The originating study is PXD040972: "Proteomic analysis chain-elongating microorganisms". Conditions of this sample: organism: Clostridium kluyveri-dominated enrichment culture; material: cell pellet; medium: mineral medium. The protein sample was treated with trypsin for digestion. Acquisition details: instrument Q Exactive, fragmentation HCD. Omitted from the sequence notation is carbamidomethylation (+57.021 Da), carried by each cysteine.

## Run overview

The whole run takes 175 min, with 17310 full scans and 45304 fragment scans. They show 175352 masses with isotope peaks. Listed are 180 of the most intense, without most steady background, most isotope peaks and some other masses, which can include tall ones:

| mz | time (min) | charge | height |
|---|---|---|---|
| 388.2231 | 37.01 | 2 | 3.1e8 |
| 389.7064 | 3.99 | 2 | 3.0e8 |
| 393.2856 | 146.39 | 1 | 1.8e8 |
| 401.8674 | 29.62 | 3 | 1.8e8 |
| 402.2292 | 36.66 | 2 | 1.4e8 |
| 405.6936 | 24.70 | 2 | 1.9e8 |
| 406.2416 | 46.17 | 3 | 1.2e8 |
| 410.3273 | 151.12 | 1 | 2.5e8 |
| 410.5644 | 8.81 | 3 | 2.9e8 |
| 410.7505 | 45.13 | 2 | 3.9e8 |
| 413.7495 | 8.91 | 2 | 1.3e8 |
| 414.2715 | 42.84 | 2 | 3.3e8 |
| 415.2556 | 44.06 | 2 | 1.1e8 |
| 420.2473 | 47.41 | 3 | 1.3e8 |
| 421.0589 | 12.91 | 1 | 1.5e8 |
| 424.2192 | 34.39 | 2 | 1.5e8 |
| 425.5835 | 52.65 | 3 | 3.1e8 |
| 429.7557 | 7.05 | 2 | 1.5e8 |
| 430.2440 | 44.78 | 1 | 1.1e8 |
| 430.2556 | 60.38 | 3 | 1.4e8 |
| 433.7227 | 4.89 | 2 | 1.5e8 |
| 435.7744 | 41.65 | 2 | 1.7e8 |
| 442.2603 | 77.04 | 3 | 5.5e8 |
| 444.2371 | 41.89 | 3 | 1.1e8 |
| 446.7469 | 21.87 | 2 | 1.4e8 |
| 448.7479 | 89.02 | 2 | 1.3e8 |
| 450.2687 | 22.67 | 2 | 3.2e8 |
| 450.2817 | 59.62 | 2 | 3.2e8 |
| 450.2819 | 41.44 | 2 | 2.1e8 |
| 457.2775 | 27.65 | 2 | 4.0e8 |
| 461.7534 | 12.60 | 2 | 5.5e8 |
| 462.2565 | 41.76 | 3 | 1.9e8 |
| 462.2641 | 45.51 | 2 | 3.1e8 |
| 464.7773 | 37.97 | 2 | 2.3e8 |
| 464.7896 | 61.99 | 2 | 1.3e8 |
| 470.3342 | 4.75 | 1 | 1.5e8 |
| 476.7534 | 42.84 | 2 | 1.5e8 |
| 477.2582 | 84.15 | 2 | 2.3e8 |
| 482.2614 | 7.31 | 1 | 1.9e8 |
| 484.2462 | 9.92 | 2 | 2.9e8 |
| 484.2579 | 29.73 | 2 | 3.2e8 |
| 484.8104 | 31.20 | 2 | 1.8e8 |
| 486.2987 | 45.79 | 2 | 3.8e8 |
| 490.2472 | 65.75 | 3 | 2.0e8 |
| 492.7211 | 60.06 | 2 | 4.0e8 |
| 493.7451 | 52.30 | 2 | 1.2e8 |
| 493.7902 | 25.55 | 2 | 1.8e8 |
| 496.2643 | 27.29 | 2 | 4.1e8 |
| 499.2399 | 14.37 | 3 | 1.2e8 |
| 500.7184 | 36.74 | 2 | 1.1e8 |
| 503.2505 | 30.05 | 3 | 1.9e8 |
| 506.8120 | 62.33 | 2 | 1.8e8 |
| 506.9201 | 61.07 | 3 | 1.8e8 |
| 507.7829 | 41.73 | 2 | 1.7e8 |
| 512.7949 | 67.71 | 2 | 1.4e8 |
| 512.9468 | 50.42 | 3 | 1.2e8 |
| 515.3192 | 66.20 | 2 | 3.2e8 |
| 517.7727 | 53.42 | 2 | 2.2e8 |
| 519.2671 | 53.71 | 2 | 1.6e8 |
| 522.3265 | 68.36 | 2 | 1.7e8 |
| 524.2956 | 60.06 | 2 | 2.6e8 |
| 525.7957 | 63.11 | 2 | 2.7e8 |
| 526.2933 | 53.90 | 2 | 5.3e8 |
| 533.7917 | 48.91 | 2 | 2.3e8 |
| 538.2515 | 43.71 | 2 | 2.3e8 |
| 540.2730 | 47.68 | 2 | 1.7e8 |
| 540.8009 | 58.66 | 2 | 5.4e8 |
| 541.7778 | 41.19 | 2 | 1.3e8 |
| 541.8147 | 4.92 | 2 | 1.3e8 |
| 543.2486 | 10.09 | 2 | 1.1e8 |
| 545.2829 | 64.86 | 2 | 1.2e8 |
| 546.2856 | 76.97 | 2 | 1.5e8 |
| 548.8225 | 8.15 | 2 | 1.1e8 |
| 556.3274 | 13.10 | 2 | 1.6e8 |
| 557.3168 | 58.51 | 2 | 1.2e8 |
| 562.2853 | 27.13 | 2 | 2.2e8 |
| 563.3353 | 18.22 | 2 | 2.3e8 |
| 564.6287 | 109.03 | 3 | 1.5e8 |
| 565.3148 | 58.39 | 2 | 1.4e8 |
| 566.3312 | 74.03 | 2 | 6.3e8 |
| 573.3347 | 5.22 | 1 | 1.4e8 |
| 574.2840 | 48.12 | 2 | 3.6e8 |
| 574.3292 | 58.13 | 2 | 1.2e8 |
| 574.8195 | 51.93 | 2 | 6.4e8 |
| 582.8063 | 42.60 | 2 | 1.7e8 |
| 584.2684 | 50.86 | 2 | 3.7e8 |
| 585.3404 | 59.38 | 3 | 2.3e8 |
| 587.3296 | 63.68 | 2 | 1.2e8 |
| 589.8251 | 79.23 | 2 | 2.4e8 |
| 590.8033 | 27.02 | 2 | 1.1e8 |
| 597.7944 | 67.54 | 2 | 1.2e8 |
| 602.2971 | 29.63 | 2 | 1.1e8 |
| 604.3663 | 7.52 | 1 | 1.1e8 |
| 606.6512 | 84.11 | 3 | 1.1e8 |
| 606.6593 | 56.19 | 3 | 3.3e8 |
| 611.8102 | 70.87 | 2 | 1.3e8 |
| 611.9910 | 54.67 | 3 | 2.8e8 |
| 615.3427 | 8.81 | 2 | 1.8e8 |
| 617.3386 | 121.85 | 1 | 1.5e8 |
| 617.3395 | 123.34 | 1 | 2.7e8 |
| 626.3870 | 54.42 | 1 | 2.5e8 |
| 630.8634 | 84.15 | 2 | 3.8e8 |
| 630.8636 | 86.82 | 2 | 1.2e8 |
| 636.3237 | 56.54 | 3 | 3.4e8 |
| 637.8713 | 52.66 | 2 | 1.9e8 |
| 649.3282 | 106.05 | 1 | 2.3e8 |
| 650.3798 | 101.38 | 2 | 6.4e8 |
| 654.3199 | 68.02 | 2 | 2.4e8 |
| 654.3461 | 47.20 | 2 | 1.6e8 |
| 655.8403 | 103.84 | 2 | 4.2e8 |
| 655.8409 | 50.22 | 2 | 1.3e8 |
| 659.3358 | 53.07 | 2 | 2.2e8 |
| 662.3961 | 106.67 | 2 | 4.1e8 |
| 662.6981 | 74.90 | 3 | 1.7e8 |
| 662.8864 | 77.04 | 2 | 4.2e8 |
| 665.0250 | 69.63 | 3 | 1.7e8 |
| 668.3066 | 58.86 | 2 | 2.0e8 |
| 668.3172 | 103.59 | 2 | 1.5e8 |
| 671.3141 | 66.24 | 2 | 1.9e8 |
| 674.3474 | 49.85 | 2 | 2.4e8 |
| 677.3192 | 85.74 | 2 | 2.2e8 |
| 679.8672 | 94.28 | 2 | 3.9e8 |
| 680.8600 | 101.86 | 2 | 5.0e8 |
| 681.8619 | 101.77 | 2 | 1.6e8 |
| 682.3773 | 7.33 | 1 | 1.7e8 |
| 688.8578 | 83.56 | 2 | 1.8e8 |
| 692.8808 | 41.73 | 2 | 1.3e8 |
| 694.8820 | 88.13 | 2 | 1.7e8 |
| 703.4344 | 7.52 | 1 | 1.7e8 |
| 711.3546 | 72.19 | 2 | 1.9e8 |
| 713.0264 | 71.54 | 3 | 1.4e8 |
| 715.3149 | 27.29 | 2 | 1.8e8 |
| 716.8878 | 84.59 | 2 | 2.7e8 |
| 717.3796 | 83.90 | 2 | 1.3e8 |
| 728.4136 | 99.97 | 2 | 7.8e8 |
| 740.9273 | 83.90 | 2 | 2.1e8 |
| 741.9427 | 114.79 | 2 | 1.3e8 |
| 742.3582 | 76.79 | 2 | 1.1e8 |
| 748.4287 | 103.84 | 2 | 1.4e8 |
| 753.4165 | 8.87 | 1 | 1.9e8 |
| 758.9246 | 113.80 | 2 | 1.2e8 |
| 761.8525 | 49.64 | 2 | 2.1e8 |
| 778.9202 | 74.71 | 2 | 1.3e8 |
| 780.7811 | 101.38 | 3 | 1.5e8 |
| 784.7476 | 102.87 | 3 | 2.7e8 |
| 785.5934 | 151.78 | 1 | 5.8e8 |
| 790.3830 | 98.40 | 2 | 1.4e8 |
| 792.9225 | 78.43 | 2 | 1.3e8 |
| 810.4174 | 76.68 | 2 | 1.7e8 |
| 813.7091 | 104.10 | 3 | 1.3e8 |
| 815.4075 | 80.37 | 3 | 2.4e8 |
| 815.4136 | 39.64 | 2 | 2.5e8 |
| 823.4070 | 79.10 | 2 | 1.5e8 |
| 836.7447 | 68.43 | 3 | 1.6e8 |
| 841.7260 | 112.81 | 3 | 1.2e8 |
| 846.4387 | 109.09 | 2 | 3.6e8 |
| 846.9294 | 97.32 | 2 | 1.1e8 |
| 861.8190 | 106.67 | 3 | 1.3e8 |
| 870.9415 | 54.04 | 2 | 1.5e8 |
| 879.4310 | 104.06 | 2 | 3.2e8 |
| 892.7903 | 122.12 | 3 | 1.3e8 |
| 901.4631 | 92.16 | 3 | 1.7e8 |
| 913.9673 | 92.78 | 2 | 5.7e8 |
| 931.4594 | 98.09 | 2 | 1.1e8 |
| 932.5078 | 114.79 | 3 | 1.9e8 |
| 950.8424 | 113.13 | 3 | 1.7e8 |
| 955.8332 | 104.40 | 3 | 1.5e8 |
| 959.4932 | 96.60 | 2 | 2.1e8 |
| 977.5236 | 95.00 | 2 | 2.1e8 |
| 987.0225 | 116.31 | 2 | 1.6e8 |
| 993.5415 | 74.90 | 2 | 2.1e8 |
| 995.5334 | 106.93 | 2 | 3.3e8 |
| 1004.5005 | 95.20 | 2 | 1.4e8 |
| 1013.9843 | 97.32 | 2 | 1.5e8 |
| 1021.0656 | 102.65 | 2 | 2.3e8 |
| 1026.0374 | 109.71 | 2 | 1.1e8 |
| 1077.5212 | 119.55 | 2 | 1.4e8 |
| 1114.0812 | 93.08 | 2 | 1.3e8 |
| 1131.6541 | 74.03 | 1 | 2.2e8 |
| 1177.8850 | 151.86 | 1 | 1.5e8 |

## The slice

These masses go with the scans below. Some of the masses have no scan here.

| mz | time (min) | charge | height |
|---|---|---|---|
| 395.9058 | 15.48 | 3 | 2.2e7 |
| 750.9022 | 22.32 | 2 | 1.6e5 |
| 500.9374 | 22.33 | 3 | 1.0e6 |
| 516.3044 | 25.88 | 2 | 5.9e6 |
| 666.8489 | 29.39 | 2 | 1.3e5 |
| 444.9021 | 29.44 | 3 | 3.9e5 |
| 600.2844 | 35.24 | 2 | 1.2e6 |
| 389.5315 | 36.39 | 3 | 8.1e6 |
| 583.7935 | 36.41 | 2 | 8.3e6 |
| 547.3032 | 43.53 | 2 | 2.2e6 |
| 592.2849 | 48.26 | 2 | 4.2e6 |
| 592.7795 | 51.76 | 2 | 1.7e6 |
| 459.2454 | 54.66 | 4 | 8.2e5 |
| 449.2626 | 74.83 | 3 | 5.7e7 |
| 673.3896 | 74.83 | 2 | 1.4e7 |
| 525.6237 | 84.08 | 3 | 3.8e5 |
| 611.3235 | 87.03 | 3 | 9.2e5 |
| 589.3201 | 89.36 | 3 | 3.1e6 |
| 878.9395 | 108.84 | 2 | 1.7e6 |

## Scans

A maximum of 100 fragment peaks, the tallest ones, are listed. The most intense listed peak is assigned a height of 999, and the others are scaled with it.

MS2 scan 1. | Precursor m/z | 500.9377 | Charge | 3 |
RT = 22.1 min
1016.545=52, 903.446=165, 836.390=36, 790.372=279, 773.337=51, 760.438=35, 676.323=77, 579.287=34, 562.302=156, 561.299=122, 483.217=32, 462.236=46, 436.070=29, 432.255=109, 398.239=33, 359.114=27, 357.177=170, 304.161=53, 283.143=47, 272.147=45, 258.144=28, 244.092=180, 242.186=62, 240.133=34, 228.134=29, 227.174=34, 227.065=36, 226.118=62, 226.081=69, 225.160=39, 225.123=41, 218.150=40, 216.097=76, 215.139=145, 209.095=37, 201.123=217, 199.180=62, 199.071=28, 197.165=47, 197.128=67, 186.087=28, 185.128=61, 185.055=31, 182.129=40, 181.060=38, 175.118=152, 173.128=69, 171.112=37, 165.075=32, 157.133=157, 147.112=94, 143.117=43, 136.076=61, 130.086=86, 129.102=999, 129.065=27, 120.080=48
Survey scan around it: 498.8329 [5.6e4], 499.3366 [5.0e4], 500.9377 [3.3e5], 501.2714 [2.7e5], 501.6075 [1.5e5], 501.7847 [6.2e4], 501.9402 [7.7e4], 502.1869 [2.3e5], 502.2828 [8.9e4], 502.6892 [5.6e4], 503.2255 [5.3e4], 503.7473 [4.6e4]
Best match: LKNELINDEKER
P(correct): 0.98
Fragment annotation:
175.12  y1
225.16  b2-NH3
242.19  b2
272.15  y4-H2O(2+)
304.16  y2
357.18  int. NEL
432.26  y3
561.30  y4
676.32  y5
773.34  y6-NH3
790.37  y6
903.45  y7
1016.55  y8

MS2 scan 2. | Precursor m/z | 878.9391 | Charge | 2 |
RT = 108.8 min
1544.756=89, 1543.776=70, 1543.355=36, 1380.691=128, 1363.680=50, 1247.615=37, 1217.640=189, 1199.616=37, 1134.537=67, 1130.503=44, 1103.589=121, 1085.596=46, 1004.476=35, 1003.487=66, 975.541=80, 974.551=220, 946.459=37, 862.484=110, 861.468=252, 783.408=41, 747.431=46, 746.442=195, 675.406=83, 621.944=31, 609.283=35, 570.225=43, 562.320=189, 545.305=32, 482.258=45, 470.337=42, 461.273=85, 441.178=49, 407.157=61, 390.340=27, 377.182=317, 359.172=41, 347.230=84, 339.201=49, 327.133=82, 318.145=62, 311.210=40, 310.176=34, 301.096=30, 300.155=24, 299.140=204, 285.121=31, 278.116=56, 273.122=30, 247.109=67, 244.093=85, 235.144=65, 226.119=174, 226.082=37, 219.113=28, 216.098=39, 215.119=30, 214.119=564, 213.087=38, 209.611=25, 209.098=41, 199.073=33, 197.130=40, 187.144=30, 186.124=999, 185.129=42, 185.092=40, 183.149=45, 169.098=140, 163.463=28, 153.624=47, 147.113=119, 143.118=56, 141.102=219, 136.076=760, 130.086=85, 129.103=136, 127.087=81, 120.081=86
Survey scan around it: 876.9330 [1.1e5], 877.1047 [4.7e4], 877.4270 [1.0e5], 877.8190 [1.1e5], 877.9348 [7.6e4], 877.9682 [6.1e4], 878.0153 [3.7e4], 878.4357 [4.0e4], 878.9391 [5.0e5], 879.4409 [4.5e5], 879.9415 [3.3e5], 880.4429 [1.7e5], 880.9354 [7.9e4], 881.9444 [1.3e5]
Best match: NVYYNEIDALTNSIK
P(correct): 0.99
Fragment annotation:
129.10  y1-H2O
130.09  y1-NH3
136.08  immonium Y
147.11  y1
185.13  int. AL
186.12  a2
214.12  b2
216.10  int. TN
226.08  int. NE-H2O
244.09  int. NE
278.12  int. YN
299.14  int. YY-CO
300.16  int. IDA
327.13  int. YY
347.23  y3
359.17  b3-H2O
377.18  b3
407.16  int. YNE
441.18  int. YYN
461.27  y4
562.32  y5
675.41  y6
746.44  y7
861.47  y8
974.55  y9
1085.60  y10-H2O
1103.59  y10
1217.64  y11
1363.68  y12-NH3
1380.69  y12
1543.78  y13

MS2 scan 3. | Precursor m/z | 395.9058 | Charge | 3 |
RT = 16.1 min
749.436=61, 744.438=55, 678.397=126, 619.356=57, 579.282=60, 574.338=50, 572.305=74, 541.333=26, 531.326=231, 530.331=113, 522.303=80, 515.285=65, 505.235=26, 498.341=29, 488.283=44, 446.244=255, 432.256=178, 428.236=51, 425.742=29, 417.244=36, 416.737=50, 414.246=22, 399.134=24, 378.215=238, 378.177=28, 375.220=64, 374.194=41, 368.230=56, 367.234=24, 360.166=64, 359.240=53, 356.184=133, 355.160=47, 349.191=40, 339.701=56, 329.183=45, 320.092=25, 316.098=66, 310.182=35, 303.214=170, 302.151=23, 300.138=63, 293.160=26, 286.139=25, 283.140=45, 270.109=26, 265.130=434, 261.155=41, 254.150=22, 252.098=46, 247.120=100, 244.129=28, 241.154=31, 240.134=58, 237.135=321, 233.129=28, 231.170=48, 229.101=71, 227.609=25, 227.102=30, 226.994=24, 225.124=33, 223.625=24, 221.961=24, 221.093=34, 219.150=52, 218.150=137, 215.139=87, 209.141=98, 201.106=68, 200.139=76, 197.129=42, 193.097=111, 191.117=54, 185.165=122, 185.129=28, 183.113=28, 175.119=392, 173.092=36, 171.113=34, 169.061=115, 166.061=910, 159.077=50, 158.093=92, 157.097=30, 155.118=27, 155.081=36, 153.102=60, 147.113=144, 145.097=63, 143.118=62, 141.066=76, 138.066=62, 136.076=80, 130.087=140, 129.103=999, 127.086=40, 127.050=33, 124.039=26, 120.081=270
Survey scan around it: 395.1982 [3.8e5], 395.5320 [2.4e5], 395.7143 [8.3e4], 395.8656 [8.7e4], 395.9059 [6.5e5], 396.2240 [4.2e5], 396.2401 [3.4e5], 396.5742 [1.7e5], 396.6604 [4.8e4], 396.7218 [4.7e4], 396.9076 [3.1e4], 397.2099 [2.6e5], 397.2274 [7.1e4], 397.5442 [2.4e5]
Best match: unknown

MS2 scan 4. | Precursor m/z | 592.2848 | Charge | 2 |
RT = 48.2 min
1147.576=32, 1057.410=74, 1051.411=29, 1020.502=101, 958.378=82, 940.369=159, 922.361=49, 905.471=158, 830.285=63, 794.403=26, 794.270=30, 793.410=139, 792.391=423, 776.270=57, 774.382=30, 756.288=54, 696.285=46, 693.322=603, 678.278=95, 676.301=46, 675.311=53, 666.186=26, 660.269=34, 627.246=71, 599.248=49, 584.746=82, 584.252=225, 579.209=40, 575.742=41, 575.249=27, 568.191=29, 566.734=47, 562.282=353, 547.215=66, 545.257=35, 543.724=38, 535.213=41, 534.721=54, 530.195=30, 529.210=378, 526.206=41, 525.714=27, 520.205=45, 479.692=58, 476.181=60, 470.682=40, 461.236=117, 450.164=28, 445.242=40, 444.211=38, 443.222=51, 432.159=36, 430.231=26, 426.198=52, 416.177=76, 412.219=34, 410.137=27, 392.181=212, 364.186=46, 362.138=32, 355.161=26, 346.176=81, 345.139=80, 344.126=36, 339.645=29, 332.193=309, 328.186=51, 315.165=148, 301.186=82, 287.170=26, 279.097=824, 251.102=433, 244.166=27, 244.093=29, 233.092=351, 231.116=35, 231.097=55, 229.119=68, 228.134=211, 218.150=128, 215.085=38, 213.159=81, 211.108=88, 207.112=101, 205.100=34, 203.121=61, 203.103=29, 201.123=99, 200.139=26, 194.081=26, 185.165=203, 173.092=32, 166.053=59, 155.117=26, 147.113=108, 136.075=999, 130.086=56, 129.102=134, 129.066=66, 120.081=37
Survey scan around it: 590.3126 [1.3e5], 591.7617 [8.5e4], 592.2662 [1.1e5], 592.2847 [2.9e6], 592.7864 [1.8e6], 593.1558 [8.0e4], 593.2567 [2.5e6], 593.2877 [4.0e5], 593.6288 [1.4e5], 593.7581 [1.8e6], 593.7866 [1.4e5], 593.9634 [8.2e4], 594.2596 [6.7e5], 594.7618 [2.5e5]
Best match: YDIVMTENAK
P(correct): 0.99
Fragment annotation:
129.10  y1-H2O
130.09  y1-NH3
136.08  immonium Y
147.11  y1
185.17  int. IV-CO
200.14  y2-H2O
201.12  y2-NH3
203.10  int. TE-CO
203.12  int. VM-CO
213.16  int. IV
218.15  y2
229.12  int. DI
231.10  int. TE
231.12  int. VM
244.09  int. EN
251.10  a2
279.10  b2
315.17  y3-NH3
328.19  int. DIV
332.19  y3
344.13  int. MTE-H2O
345.14  int. TEN
362.14  int. MTE
364.19  a3
392.18  b3
416.18  int. TENA
443.22  y4-H2O
444.21  y4-NH3
461.24  y4
476.18  int. MTEN
545.26  y5-NH3
562.28  y5
675.31  y6-H2O
676.30  y6-NH3
693.32  y6
774.38  y7-H2O
792.39  y7
905.47  y8
1020.50  y9

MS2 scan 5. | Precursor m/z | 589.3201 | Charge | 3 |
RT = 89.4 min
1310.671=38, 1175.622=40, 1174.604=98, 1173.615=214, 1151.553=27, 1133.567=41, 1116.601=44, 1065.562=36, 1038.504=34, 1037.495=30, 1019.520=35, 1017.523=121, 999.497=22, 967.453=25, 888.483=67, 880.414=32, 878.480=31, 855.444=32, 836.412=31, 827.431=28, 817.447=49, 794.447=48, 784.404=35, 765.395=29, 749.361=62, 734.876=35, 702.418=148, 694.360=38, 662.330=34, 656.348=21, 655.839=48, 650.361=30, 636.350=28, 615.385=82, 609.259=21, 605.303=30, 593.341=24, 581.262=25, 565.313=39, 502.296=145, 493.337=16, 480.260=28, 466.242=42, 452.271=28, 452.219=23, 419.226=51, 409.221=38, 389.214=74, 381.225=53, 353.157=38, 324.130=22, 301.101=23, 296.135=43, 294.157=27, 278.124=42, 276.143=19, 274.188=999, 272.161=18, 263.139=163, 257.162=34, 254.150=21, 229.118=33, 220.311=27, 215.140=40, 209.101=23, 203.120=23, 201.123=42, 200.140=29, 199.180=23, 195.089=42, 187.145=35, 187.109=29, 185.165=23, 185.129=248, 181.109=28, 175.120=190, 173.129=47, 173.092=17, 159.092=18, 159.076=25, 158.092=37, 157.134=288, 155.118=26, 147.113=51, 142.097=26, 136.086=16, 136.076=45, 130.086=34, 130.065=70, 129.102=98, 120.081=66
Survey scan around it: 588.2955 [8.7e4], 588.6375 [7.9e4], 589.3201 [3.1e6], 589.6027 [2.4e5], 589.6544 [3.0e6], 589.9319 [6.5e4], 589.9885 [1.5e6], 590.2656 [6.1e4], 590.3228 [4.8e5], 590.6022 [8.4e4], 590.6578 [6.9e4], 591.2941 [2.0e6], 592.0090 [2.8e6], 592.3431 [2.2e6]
Best match: IAISAHGVEADSLLDVR
P(correct): 0.99
Fragment annotation:
157.13  a2
158.09  y1-NH3
159.08  int. SA
173.13  int. IS-CO
175.12  y1
185.13  b2
195.09  int. HG
201.12  int. IS
229.12  int. VE
254.15  int. AIS-H2O
257.16  y2-NH3
272.16  int. AIS
274.19  y2
278.12  int. SAH-H2O
294.16  int. HGV
296.14  int. SAH
353.16  int. SAHG
389.21  y3
409.22  y7(2+)
502.30  y4
593.34  b6
615.39  y5
650.36  b7
655.84  y12(2+)
702.42  y6
734.88  y14(2+)
817.45  y7
878.48  b9
888.48  y8
1017.52  y9
1116.60  y10
1133.57  b12-H2O
1173.62  y11
1310.67  y12

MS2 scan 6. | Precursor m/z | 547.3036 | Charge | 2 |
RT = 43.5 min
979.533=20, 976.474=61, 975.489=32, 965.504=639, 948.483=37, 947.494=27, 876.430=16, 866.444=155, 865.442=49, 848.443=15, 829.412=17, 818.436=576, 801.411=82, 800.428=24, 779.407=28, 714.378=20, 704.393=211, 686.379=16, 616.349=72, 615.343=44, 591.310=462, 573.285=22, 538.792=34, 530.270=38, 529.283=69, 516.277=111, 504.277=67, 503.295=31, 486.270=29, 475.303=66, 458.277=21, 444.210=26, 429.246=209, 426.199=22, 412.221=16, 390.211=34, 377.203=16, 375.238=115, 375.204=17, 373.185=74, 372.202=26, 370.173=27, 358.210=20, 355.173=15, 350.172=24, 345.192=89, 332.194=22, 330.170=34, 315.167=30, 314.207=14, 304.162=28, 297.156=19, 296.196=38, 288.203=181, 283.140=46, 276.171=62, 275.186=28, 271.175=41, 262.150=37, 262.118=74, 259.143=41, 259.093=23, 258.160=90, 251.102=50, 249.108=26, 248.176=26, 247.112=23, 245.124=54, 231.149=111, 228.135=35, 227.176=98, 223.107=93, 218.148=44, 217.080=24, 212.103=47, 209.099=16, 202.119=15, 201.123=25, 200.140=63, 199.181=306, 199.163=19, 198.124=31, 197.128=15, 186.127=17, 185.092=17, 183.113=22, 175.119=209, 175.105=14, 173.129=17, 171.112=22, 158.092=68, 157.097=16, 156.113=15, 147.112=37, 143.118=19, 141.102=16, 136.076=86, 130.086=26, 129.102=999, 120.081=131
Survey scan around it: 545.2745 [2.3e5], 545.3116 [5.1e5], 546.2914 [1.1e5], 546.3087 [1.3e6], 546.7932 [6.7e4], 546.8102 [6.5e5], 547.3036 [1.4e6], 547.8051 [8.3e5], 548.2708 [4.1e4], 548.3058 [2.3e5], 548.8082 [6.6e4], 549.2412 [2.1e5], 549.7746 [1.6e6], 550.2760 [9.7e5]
Best match: KFNISEISR
P(correct): 0.99
Fragment annotation:
120.08  immonium F
158.09  y1-NH3
173.13  int. IS-CO
175.12  y1
183.11  int. IS-H2O
200.14  int. NI-CO
201.12  int. IS
217.08  int. SE
228.14  int. NI
245.12  y2-NH3
248.18  a2
258.16  b2-H2O
259.14  b2-NH3
262.12  int. FN
262.15  y2
276.17  b2
297.16  int. NIS-H2O
315.17  int. NIS
358.21  y3-NH3
372.20  b3-H2O
373.19  b3-NH3
375.20  int. FNI
375.24  y3
390.21  b3
444.21  int. NISE
475.30  a4
486.27  b4-NH3
503.30  b4
504.28  y4
538.79  parent-NH3(2+)
591.31  y5
686.38  y6-H2O
704.39  y6
800.43  y7-H2O
801.41  y7-NH3
818.44  y7
947.49  y8-H2O
948.48  y8-NH3
965.50  y8

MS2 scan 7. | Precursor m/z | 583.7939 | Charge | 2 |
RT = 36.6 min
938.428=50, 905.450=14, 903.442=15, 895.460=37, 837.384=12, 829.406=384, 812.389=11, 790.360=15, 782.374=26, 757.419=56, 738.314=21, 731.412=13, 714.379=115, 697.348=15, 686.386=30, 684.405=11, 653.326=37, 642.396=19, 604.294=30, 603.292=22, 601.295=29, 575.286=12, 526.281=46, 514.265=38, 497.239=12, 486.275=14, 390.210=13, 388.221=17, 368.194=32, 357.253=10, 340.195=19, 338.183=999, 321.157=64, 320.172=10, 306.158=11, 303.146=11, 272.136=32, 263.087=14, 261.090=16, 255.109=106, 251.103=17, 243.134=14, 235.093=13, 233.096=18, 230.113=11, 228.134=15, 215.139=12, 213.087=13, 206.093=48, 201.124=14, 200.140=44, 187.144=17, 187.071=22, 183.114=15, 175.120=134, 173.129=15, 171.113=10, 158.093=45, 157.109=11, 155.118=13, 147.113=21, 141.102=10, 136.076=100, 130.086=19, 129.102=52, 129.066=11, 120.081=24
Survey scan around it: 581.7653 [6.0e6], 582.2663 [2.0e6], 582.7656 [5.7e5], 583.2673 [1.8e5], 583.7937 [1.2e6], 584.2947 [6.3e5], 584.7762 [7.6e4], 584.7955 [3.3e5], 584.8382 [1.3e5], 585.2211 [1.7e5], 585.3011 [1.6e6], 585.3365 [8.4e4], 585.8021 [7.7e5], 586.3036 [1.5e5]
Best match: DRIESIDYR
P(correct): 0.99
Fragment annotation:
136.08  immonium Y
157.11  y1-H2O
158.09  y1-NH3
173.13  int. SI-CO
175.12  y1
183.11  int. SI-H2O
201.12  int. SI
215.14  int. IE-CO
243.13  int. IE
255.11  b2-NH3
272.14  b2
320.17  y2-H2O
321.16  y2-NH3
338.18  y2
368.19  b3-NH3
497.24  b4-NH3
514.27  b4
526.28  y8(2+)
575.29  parent-NH3(2+)
601.30  b5
653.33  y5
686.39  a6
697.35  b6-NH3
714.38  b6
782.37  y6
829.41  b7
895.46  y7

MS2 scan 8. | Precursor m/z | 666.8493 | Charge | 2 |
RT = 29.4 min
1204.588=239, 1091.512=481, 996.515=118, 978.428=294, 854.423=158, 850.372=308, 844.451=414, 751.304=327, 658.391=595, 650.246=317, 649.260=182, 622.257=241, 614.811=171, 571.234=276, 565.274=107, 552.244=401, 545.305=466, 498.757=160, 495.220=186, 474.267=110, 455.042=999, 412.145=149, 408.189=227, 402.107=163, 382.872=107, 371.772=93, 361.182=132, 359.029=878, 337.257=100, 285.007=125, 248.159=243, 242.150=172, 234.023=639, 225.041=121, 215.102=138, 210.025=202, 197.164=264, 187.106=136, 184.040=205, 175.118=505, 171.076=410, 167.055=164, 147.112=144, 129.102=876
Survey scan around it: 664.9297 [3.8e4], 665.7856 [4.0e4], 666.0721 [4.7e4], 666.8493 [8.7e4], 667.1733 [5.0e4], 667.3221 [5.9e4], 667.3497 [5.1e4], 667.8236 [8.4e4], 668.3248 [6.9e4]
Best match: KLLQVEAECSR
P(correct): 0.99
Fragment annotation:
175.12  y1
337.26  b3-H2O
622.26  y5
751.30  y6
850.37  y7
978.43  y8
1091.51  y9
1204.59  y10

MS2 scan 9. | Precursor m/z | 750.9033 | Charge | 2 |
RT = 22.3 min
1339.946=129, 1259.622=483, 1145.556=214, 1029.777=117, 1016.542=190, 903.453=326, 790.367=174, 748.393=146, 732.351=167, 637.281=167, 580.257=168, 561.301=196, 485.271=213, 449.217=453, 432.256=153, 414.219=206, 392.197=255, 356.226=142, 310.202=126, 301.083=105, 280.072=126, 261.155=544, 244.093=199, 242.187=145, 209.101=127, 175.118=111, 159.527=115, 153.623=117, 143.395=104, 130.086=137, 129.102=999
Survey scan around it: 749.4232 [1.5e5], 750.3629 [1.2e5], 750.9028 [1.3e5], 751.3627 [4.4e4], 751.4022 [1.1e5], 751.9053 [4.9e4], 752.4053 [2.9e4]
The same neutral mass as scan 1, at another charge and at about the same time. Recurring here: scan 1's b2, y1, y3, y4, y6, y7 and y8.
Best match: LKNELINDEKER
P(correct): 0.99
Fragment annotation:
175.12  y1
242.19  b2
356.23  b3
432.26  y3
485.27  b4
561.30  y4
790.37  y6
903.45  y7
1016.54  y8
1259.62  y10

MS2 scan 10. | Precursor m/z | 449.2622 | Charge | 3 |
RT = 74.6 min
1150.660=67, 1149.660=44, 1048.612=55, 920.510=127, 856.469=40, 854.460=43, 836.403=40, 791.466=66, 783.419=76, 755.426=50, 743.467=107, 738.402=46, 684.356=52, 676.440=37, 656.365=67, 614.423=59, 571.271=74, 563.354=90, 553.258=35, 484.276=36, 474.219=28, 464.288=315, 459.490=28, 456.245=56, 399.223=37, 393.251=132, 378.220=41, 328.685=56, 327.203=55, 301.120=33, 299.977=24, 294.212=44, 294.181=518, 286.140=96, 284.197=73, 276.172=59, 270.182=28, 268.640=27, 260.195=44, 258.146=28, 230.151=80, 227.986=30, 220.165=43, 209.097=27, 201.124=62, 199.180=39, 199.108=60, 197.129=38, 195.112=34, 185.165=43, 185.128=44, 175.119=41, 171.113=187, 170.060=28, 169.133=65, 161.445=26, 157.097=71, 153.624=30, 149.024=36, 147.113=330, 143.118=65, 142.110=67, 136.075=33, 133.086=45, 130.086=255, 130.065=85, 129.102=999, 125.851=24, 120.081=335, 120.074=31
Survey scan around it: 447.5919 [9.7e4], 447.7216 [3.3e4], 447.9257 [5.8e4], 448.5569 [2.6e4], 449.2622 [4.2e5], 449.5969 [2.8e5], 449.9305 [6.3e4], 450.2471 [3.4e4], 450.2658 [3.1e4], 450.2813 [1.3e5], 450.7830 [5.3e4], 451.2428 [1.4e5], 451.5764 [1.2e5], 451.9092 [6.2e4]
Best match: VPTKEDLVAVFK
P(correct): 0.99
Fragment annotation:
120.08  immonium F
129.10  y1-H2O
130.09  y1-NH3
143.12  int. VA-CO
147.11  y1
169.13  a2
171.11  int. VA
197.13  b2
199.11  int. PT
230.15  int. TK
258.15  int. KE
270.18  a3
276.17  y2-H2O
284.20  int. LVA
294.18  y2
327.20  int. PTK
393.25  y3
399.22  int. DLVA
456.25  int. PTKE
464.29  y4
474.22  int. TKED
563.35  y5
571.27  int. PTKED
676.44  y6
684.36  int. PTKEDL
755.43  a7
783.42  b7
791.47  y7
920.51  y8
1048.61  y9
1149.66  y10

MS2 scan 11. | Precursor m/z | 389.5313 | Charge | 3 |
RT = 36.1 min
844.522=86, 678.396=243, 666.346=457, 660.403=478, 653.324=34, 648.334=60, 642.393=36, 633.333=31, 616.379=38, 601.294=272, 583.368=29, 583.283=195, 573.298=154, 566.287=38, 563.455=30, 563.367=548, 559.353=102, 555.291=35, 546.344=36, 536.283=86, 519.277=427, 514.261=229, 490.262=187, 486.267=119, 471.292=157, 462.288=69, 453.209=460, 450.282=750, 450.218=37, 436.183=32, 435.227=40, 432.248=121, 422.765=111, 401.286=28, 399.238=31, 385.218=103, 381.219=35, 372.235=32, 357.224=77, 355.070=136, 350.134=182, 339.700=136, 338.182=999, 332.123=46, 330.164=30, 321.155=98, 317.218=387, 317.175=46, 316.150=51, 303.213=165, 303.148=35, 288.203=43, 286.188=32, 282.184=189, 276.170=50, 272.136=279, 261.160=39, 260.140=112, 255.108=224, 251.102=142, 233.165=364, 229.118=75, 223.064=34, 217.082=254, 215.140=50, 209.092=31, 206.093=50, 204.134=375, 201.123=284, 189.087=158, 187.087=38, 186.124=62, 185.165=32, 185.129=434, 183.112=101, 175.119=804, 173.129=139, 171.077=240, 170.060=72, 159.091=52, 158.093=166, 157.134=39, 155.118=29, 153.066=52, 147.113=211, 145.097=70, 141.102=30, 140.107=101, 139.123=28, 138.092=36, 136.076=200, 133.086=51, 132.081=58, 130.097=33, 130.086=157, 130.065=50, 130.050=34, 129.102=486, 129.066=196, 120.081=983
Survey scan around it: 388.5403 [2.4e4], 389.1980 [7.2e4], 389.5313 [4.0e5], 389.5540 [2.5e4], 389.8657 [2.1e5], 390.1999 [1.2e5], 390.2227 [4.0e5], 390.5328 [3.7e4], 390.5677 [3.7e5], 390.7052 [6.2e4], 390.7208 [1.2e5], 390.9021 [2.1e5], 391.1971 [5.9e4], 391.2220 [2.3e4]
The same neutral mass as scan 7, at another charge. The peaks in common include that scan's b2, b4, b5, y1, y2 and y5.
Best match: DRIESIDYR
P(correct): 0.99
Fragment annotation:
136.08  immonium Y
158.09  y1-NH3
175.12  y1
255.11  b2-NH3
272.14  b2
316.15  int. SID
321.16  y2-NH3
330.16  int. IES
338.18  y2
357.22  a3
385.22  b3
399.24  int. RIE
436.18  y3-NH3
453.21  y3
486.27  a4
514.26  b4
566.29  y4
573.30  a5
583.28  b5-H2O
601.29  b5
653.32  y5

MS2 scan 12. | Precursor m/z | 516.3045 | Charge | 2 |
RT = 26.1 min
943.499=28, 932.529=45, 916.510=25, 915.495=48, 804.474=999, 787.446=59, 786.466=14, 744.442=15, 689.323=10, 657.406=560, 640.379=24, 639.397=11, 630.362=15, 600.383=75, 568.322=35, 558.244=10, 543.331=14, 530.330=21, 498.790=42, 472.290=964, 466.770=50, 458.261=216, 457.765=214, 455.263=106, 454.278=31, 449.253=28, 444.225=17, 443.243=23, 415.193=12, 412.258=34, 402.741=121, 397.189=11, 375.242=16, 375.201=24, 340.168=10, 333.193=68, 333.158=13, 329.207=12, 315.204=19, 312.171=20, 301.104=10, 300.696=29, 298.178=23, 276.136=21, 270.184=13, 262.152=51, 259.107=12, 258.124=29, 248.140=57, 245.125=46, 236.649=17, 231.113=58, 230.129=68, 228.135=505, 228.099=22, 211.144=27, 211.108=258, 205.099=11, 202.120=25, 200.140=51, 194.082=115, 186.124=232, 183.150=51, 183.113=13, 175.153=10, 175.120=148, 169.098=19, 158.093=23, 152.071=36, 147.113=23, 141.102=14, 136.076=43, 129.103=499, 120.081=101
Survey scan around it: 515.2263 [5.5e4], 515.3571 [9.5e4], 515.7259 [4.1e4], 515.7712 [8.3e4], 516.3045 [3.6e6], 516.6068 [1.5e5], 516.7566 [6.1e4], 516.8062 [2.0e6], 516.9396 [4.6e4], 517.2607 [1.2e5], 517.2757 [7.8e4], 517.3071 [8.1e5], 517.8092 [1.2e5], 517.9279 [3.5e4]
Best match: VQFGKPISR
P(correct): 0.99
Fragment annotation:
120.08  immonium F
158.09  y1-NH3
175.12  y1
183.15  int. PI-CO
186.12  int. GK
200.14  a2
205.10  int. FG
211.11  b2-NH3
211.14  int. PI
228.14  b2
236.65  y4(2+)
245.13  y2-NH3
248.14  int. QF-CO
262.15  y2
276.14  int. QF
298.18  int. PIS
300.70  y5(2+)
329.21  y6(2+)
333.16  int. QFG
333.19  int. FGK
375.20  b3
402.74  y7(2+)
454.28  y4-H2O
455.26  y4-NH3
457.77  y8-H2O(2+)
458.26  y8-NH3(2+)
466.77  y8(2+)
472.29  y4
600.38  y5
639.40  y6-H2O
640.38  y6-NH3
657.41  y6
786.47  y7-H2O
787.45  y7-NH3
804.47  y7
932.53  y8

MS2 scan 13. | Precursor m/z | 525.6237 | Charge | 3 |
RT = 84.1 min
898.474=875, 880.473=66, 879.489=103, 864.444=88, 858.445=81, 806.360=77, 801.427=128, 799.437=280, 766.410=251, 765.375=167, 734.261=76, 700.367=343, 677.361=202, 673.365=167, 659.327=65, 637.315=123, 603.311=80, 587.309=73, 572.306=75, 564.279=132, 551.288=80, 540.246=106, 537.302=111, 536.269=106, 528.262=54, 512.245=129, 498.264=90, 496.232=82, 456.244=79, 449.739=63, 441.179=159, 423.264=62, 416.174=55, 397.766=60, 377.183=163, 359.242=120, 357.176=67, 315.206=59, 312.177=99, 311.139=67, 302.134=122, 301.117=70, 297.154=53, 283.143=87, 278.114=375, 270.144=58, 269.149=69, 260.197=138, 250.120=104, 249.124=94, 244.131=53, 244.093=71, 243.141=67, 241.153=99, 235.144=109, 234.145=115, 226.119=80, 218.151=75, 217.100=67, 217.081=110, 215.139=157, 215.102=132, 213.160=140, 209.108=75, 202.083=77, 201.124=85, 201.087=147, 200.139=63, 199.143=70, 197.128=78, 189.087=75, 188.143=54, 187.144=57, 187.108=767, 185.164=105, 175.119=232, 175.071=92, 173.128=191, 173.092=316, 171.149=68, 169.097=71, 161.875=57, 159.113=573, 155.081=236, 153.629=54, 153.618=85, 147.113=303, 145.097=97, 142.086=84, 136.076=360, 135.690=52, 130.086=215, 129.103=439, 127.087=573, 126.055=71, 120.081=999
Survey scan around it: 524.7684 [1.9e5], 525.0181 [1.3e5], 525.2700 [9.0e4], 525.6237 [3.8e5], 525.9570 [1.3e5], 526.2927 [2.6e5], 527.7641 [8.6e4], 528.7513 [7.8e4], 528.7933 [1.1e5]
Best match: NKFSSIVVYNYIK
P(correct): 0.99
Fragment annotation:
120.08  immonium F
129.10  y1-H2O
130.09  y1-NH3
136.08  immonium Y
147.11  y1
226.12  b2-NH3
260.20  y2
377.18  int. VYN
423.26  y3
441.18  int. YNY
537.30  y4
540.25  int. VYNY
564.28  b5
677.36  b6
700.37  y5
799.44  y6

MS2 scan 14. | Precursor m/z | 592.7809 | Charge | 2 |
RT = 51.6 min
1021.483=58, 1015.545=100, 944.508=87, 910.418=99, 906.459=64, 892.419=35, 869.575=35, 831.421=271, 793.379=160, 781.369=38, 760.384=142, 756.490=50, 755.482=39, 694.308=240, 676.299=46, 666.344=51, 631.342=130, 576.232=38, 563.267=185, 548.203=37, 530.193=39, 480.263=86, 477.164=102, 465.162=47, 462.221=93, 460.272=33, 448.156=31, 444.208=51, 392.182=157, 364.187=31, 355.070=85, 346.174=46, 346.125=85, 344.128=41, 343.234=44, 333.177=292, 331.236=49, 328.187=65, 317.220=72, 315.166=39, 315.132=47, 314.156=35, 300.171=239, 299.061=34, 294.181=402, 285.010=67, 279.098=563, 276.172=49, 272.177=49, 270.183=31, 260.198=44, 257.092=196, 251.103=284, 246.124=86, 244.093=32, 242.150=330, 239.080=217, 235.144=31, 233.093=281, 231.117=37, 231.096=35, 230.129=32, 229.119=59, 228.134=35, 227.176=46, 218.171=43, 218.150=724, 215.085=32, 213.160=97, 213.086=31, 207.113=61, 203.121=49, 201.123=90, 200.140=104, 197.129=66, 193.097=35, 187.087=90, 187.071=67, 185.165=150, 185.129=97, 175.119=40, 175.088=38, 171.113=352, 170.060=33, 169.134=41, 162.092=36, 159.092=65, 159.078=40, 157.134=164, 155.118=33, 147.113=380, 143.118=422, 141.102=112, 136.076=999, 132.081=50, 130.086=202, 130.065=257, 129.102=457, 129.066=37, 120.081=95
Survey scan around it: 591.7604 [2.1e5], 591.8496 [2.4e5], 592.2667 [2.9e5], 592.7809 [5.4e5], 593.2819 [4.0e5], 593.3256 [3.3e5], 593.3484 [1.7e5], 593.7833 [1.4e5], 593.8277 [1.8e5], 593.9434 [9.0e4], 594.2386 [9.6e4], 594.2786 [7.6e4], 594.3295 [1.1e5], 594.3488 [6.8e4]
Against scan 4, this peptide measures about 0.99 Da heavier. The peaks in common include scan 4's b2, b3, y1 and y2. Shifted by that mass: that scan's y3 to 333.18, y4 to 462.22, y5 to 563.27, y6 to 694.31, y7 to 793.38.
Best match: YDIVMTEN[Deamidated]AK
P(correct): 0.99
Fragment annotation:
129.10  y1-H2O
130.09  y1-NH3
136.08  immonium Y
147.11  y1
200.14  y2-H2O
201.12  y2-NH3
218.15  y2
251.10  a2
279.10  b2
315.17  y3-H2O
328.19  int. DIV
333.18  y3
346.13  int. TEN[Deamidated]
364.19  a3
392.18  b3
444.21  y4-H2O
462.22  y4
477.16  int. MTEN[Deamidated]
563.27  y5
676.30  y6-H2O
694.31  y6
793.38  y7
906.46  y8
1021.48  y9

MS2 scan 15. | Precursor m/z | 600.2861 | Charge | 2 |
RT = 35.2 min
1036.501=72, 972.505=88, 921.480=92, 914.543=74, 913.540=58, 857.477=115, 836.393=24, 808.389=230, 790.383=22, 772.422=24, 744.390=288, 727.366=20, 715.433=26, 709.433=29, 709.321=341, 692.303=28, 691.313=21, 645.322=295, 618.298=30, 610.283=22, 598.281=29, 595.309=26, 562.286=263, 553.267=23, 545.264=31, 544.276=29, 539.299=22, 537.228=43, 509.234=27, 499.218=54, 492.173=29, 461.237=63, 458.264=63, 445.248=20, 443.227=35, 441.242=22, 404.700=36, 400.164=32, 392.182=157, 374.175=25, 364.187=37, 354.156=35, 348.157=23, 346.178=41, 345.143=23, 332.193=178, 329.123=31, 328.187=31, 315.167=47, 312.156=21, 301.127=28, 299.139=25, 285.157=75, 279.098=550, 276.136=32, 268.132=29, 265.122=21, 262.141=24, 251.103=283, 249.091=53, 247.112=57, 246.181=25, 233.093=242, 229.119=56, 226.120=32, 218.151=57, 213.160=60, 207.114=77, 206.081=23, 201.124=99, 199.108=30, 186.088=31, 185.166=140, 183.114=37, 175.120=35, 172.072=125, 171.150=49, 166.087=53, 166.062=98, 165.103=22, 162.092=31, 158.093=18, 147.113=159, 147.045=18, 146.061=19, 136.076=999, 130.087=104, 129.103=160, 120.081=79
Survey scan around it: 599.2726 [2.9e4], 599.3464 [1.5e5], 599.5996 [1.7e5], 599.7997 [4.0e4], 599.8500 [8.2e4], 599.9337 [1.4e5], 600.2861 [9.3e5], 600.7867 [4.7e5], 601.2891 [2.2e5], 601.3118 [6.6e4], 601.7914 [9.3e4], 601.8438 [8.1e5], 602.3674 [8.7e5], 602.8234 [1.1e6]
Relative to scan 4, this peptide measures about 16.00 Da heavier. Shared peaks include scan 4's b2, b3, y1, y2, y3, y4 and y5. Shifted by that mass: scan 4's y6 to 709.32, y7 to 808.39, y8 to 921.48, y9 to 1036.50.
Best match: YDIVM[Oxidation]TENAK
P(correct): 0.99
Fragment annotation:
129.10  y1-H2O
130.09  y1-NH3
136.08  immonium Y
147.11  y1
158.09  int. NA-CO
185.17  int. IV-CO
186.09  int. NA
201.12  y2-NH3
213.16  int. IV
218.15  y2
229.12  int. DI
247.11  int. VM[Oxidation]
249.09  int. M[Oxidation]T
251.10  a2
279.10  b2
315.17  y3-NH3
328.19  int. DIV
332.19  y3
345.14  int. TEN
348.16  int. VM[Oxidation]T
364.19  a3
374.18  b3-H2O
392.18  b3
404.70  y7(2+)
443.23  y4-H2O
461.24  y4
544.28  y5-H2O
545.26  y5-NH3
562.29  y5
645.32  y6-CH4SO
691.31  y6-H2O
709.32  y6
744.39  y7-CH4SO
790.38  y7-H2O
808.39  y7
857.48  y8-CH4SO
921.48  y8
972.51  y9-CH4SO
1036.50  y9

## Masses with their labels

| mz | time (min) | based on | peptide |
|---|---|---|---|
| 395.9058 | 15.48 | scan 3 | unknown |
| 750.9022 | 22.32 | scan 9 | LKNELINDEKER |
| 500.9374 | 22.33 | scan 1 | LKNELINDEKER |
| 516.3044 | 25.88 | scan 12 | VQFGKPISR |
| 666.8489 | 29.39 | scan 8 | KLLQVEAECSR |
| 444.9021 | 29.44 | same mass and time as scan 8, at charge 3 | KLLQVEAECSR |
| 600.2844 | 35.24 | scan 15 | YDIVM[Oxidation]TENAK |
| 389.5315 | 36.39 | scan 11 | DRIESIDYR |
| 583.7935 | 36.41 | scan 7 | DRIESIDYR |
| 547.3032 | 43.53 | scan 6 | KFNISEISR |
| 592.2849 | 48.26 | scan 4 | YDIVMTENAK |
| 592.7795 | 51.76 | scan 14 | YDIVMTEN[Deamidated]AK |
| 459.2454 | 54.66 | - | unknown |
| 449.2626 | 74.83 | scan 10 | VPTKEDLVAVFK |
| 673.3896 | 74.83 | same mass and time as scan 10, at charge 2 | VPTKEDLVAVFK |
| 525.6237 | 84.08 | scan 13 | NKFSSIVVYNYIK |
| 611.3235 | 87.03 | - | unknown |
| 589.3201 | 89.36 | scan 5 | IAISAHGVEADSLLDVR |
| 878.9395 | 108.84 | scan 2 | NVYYNEIDALTNSIK |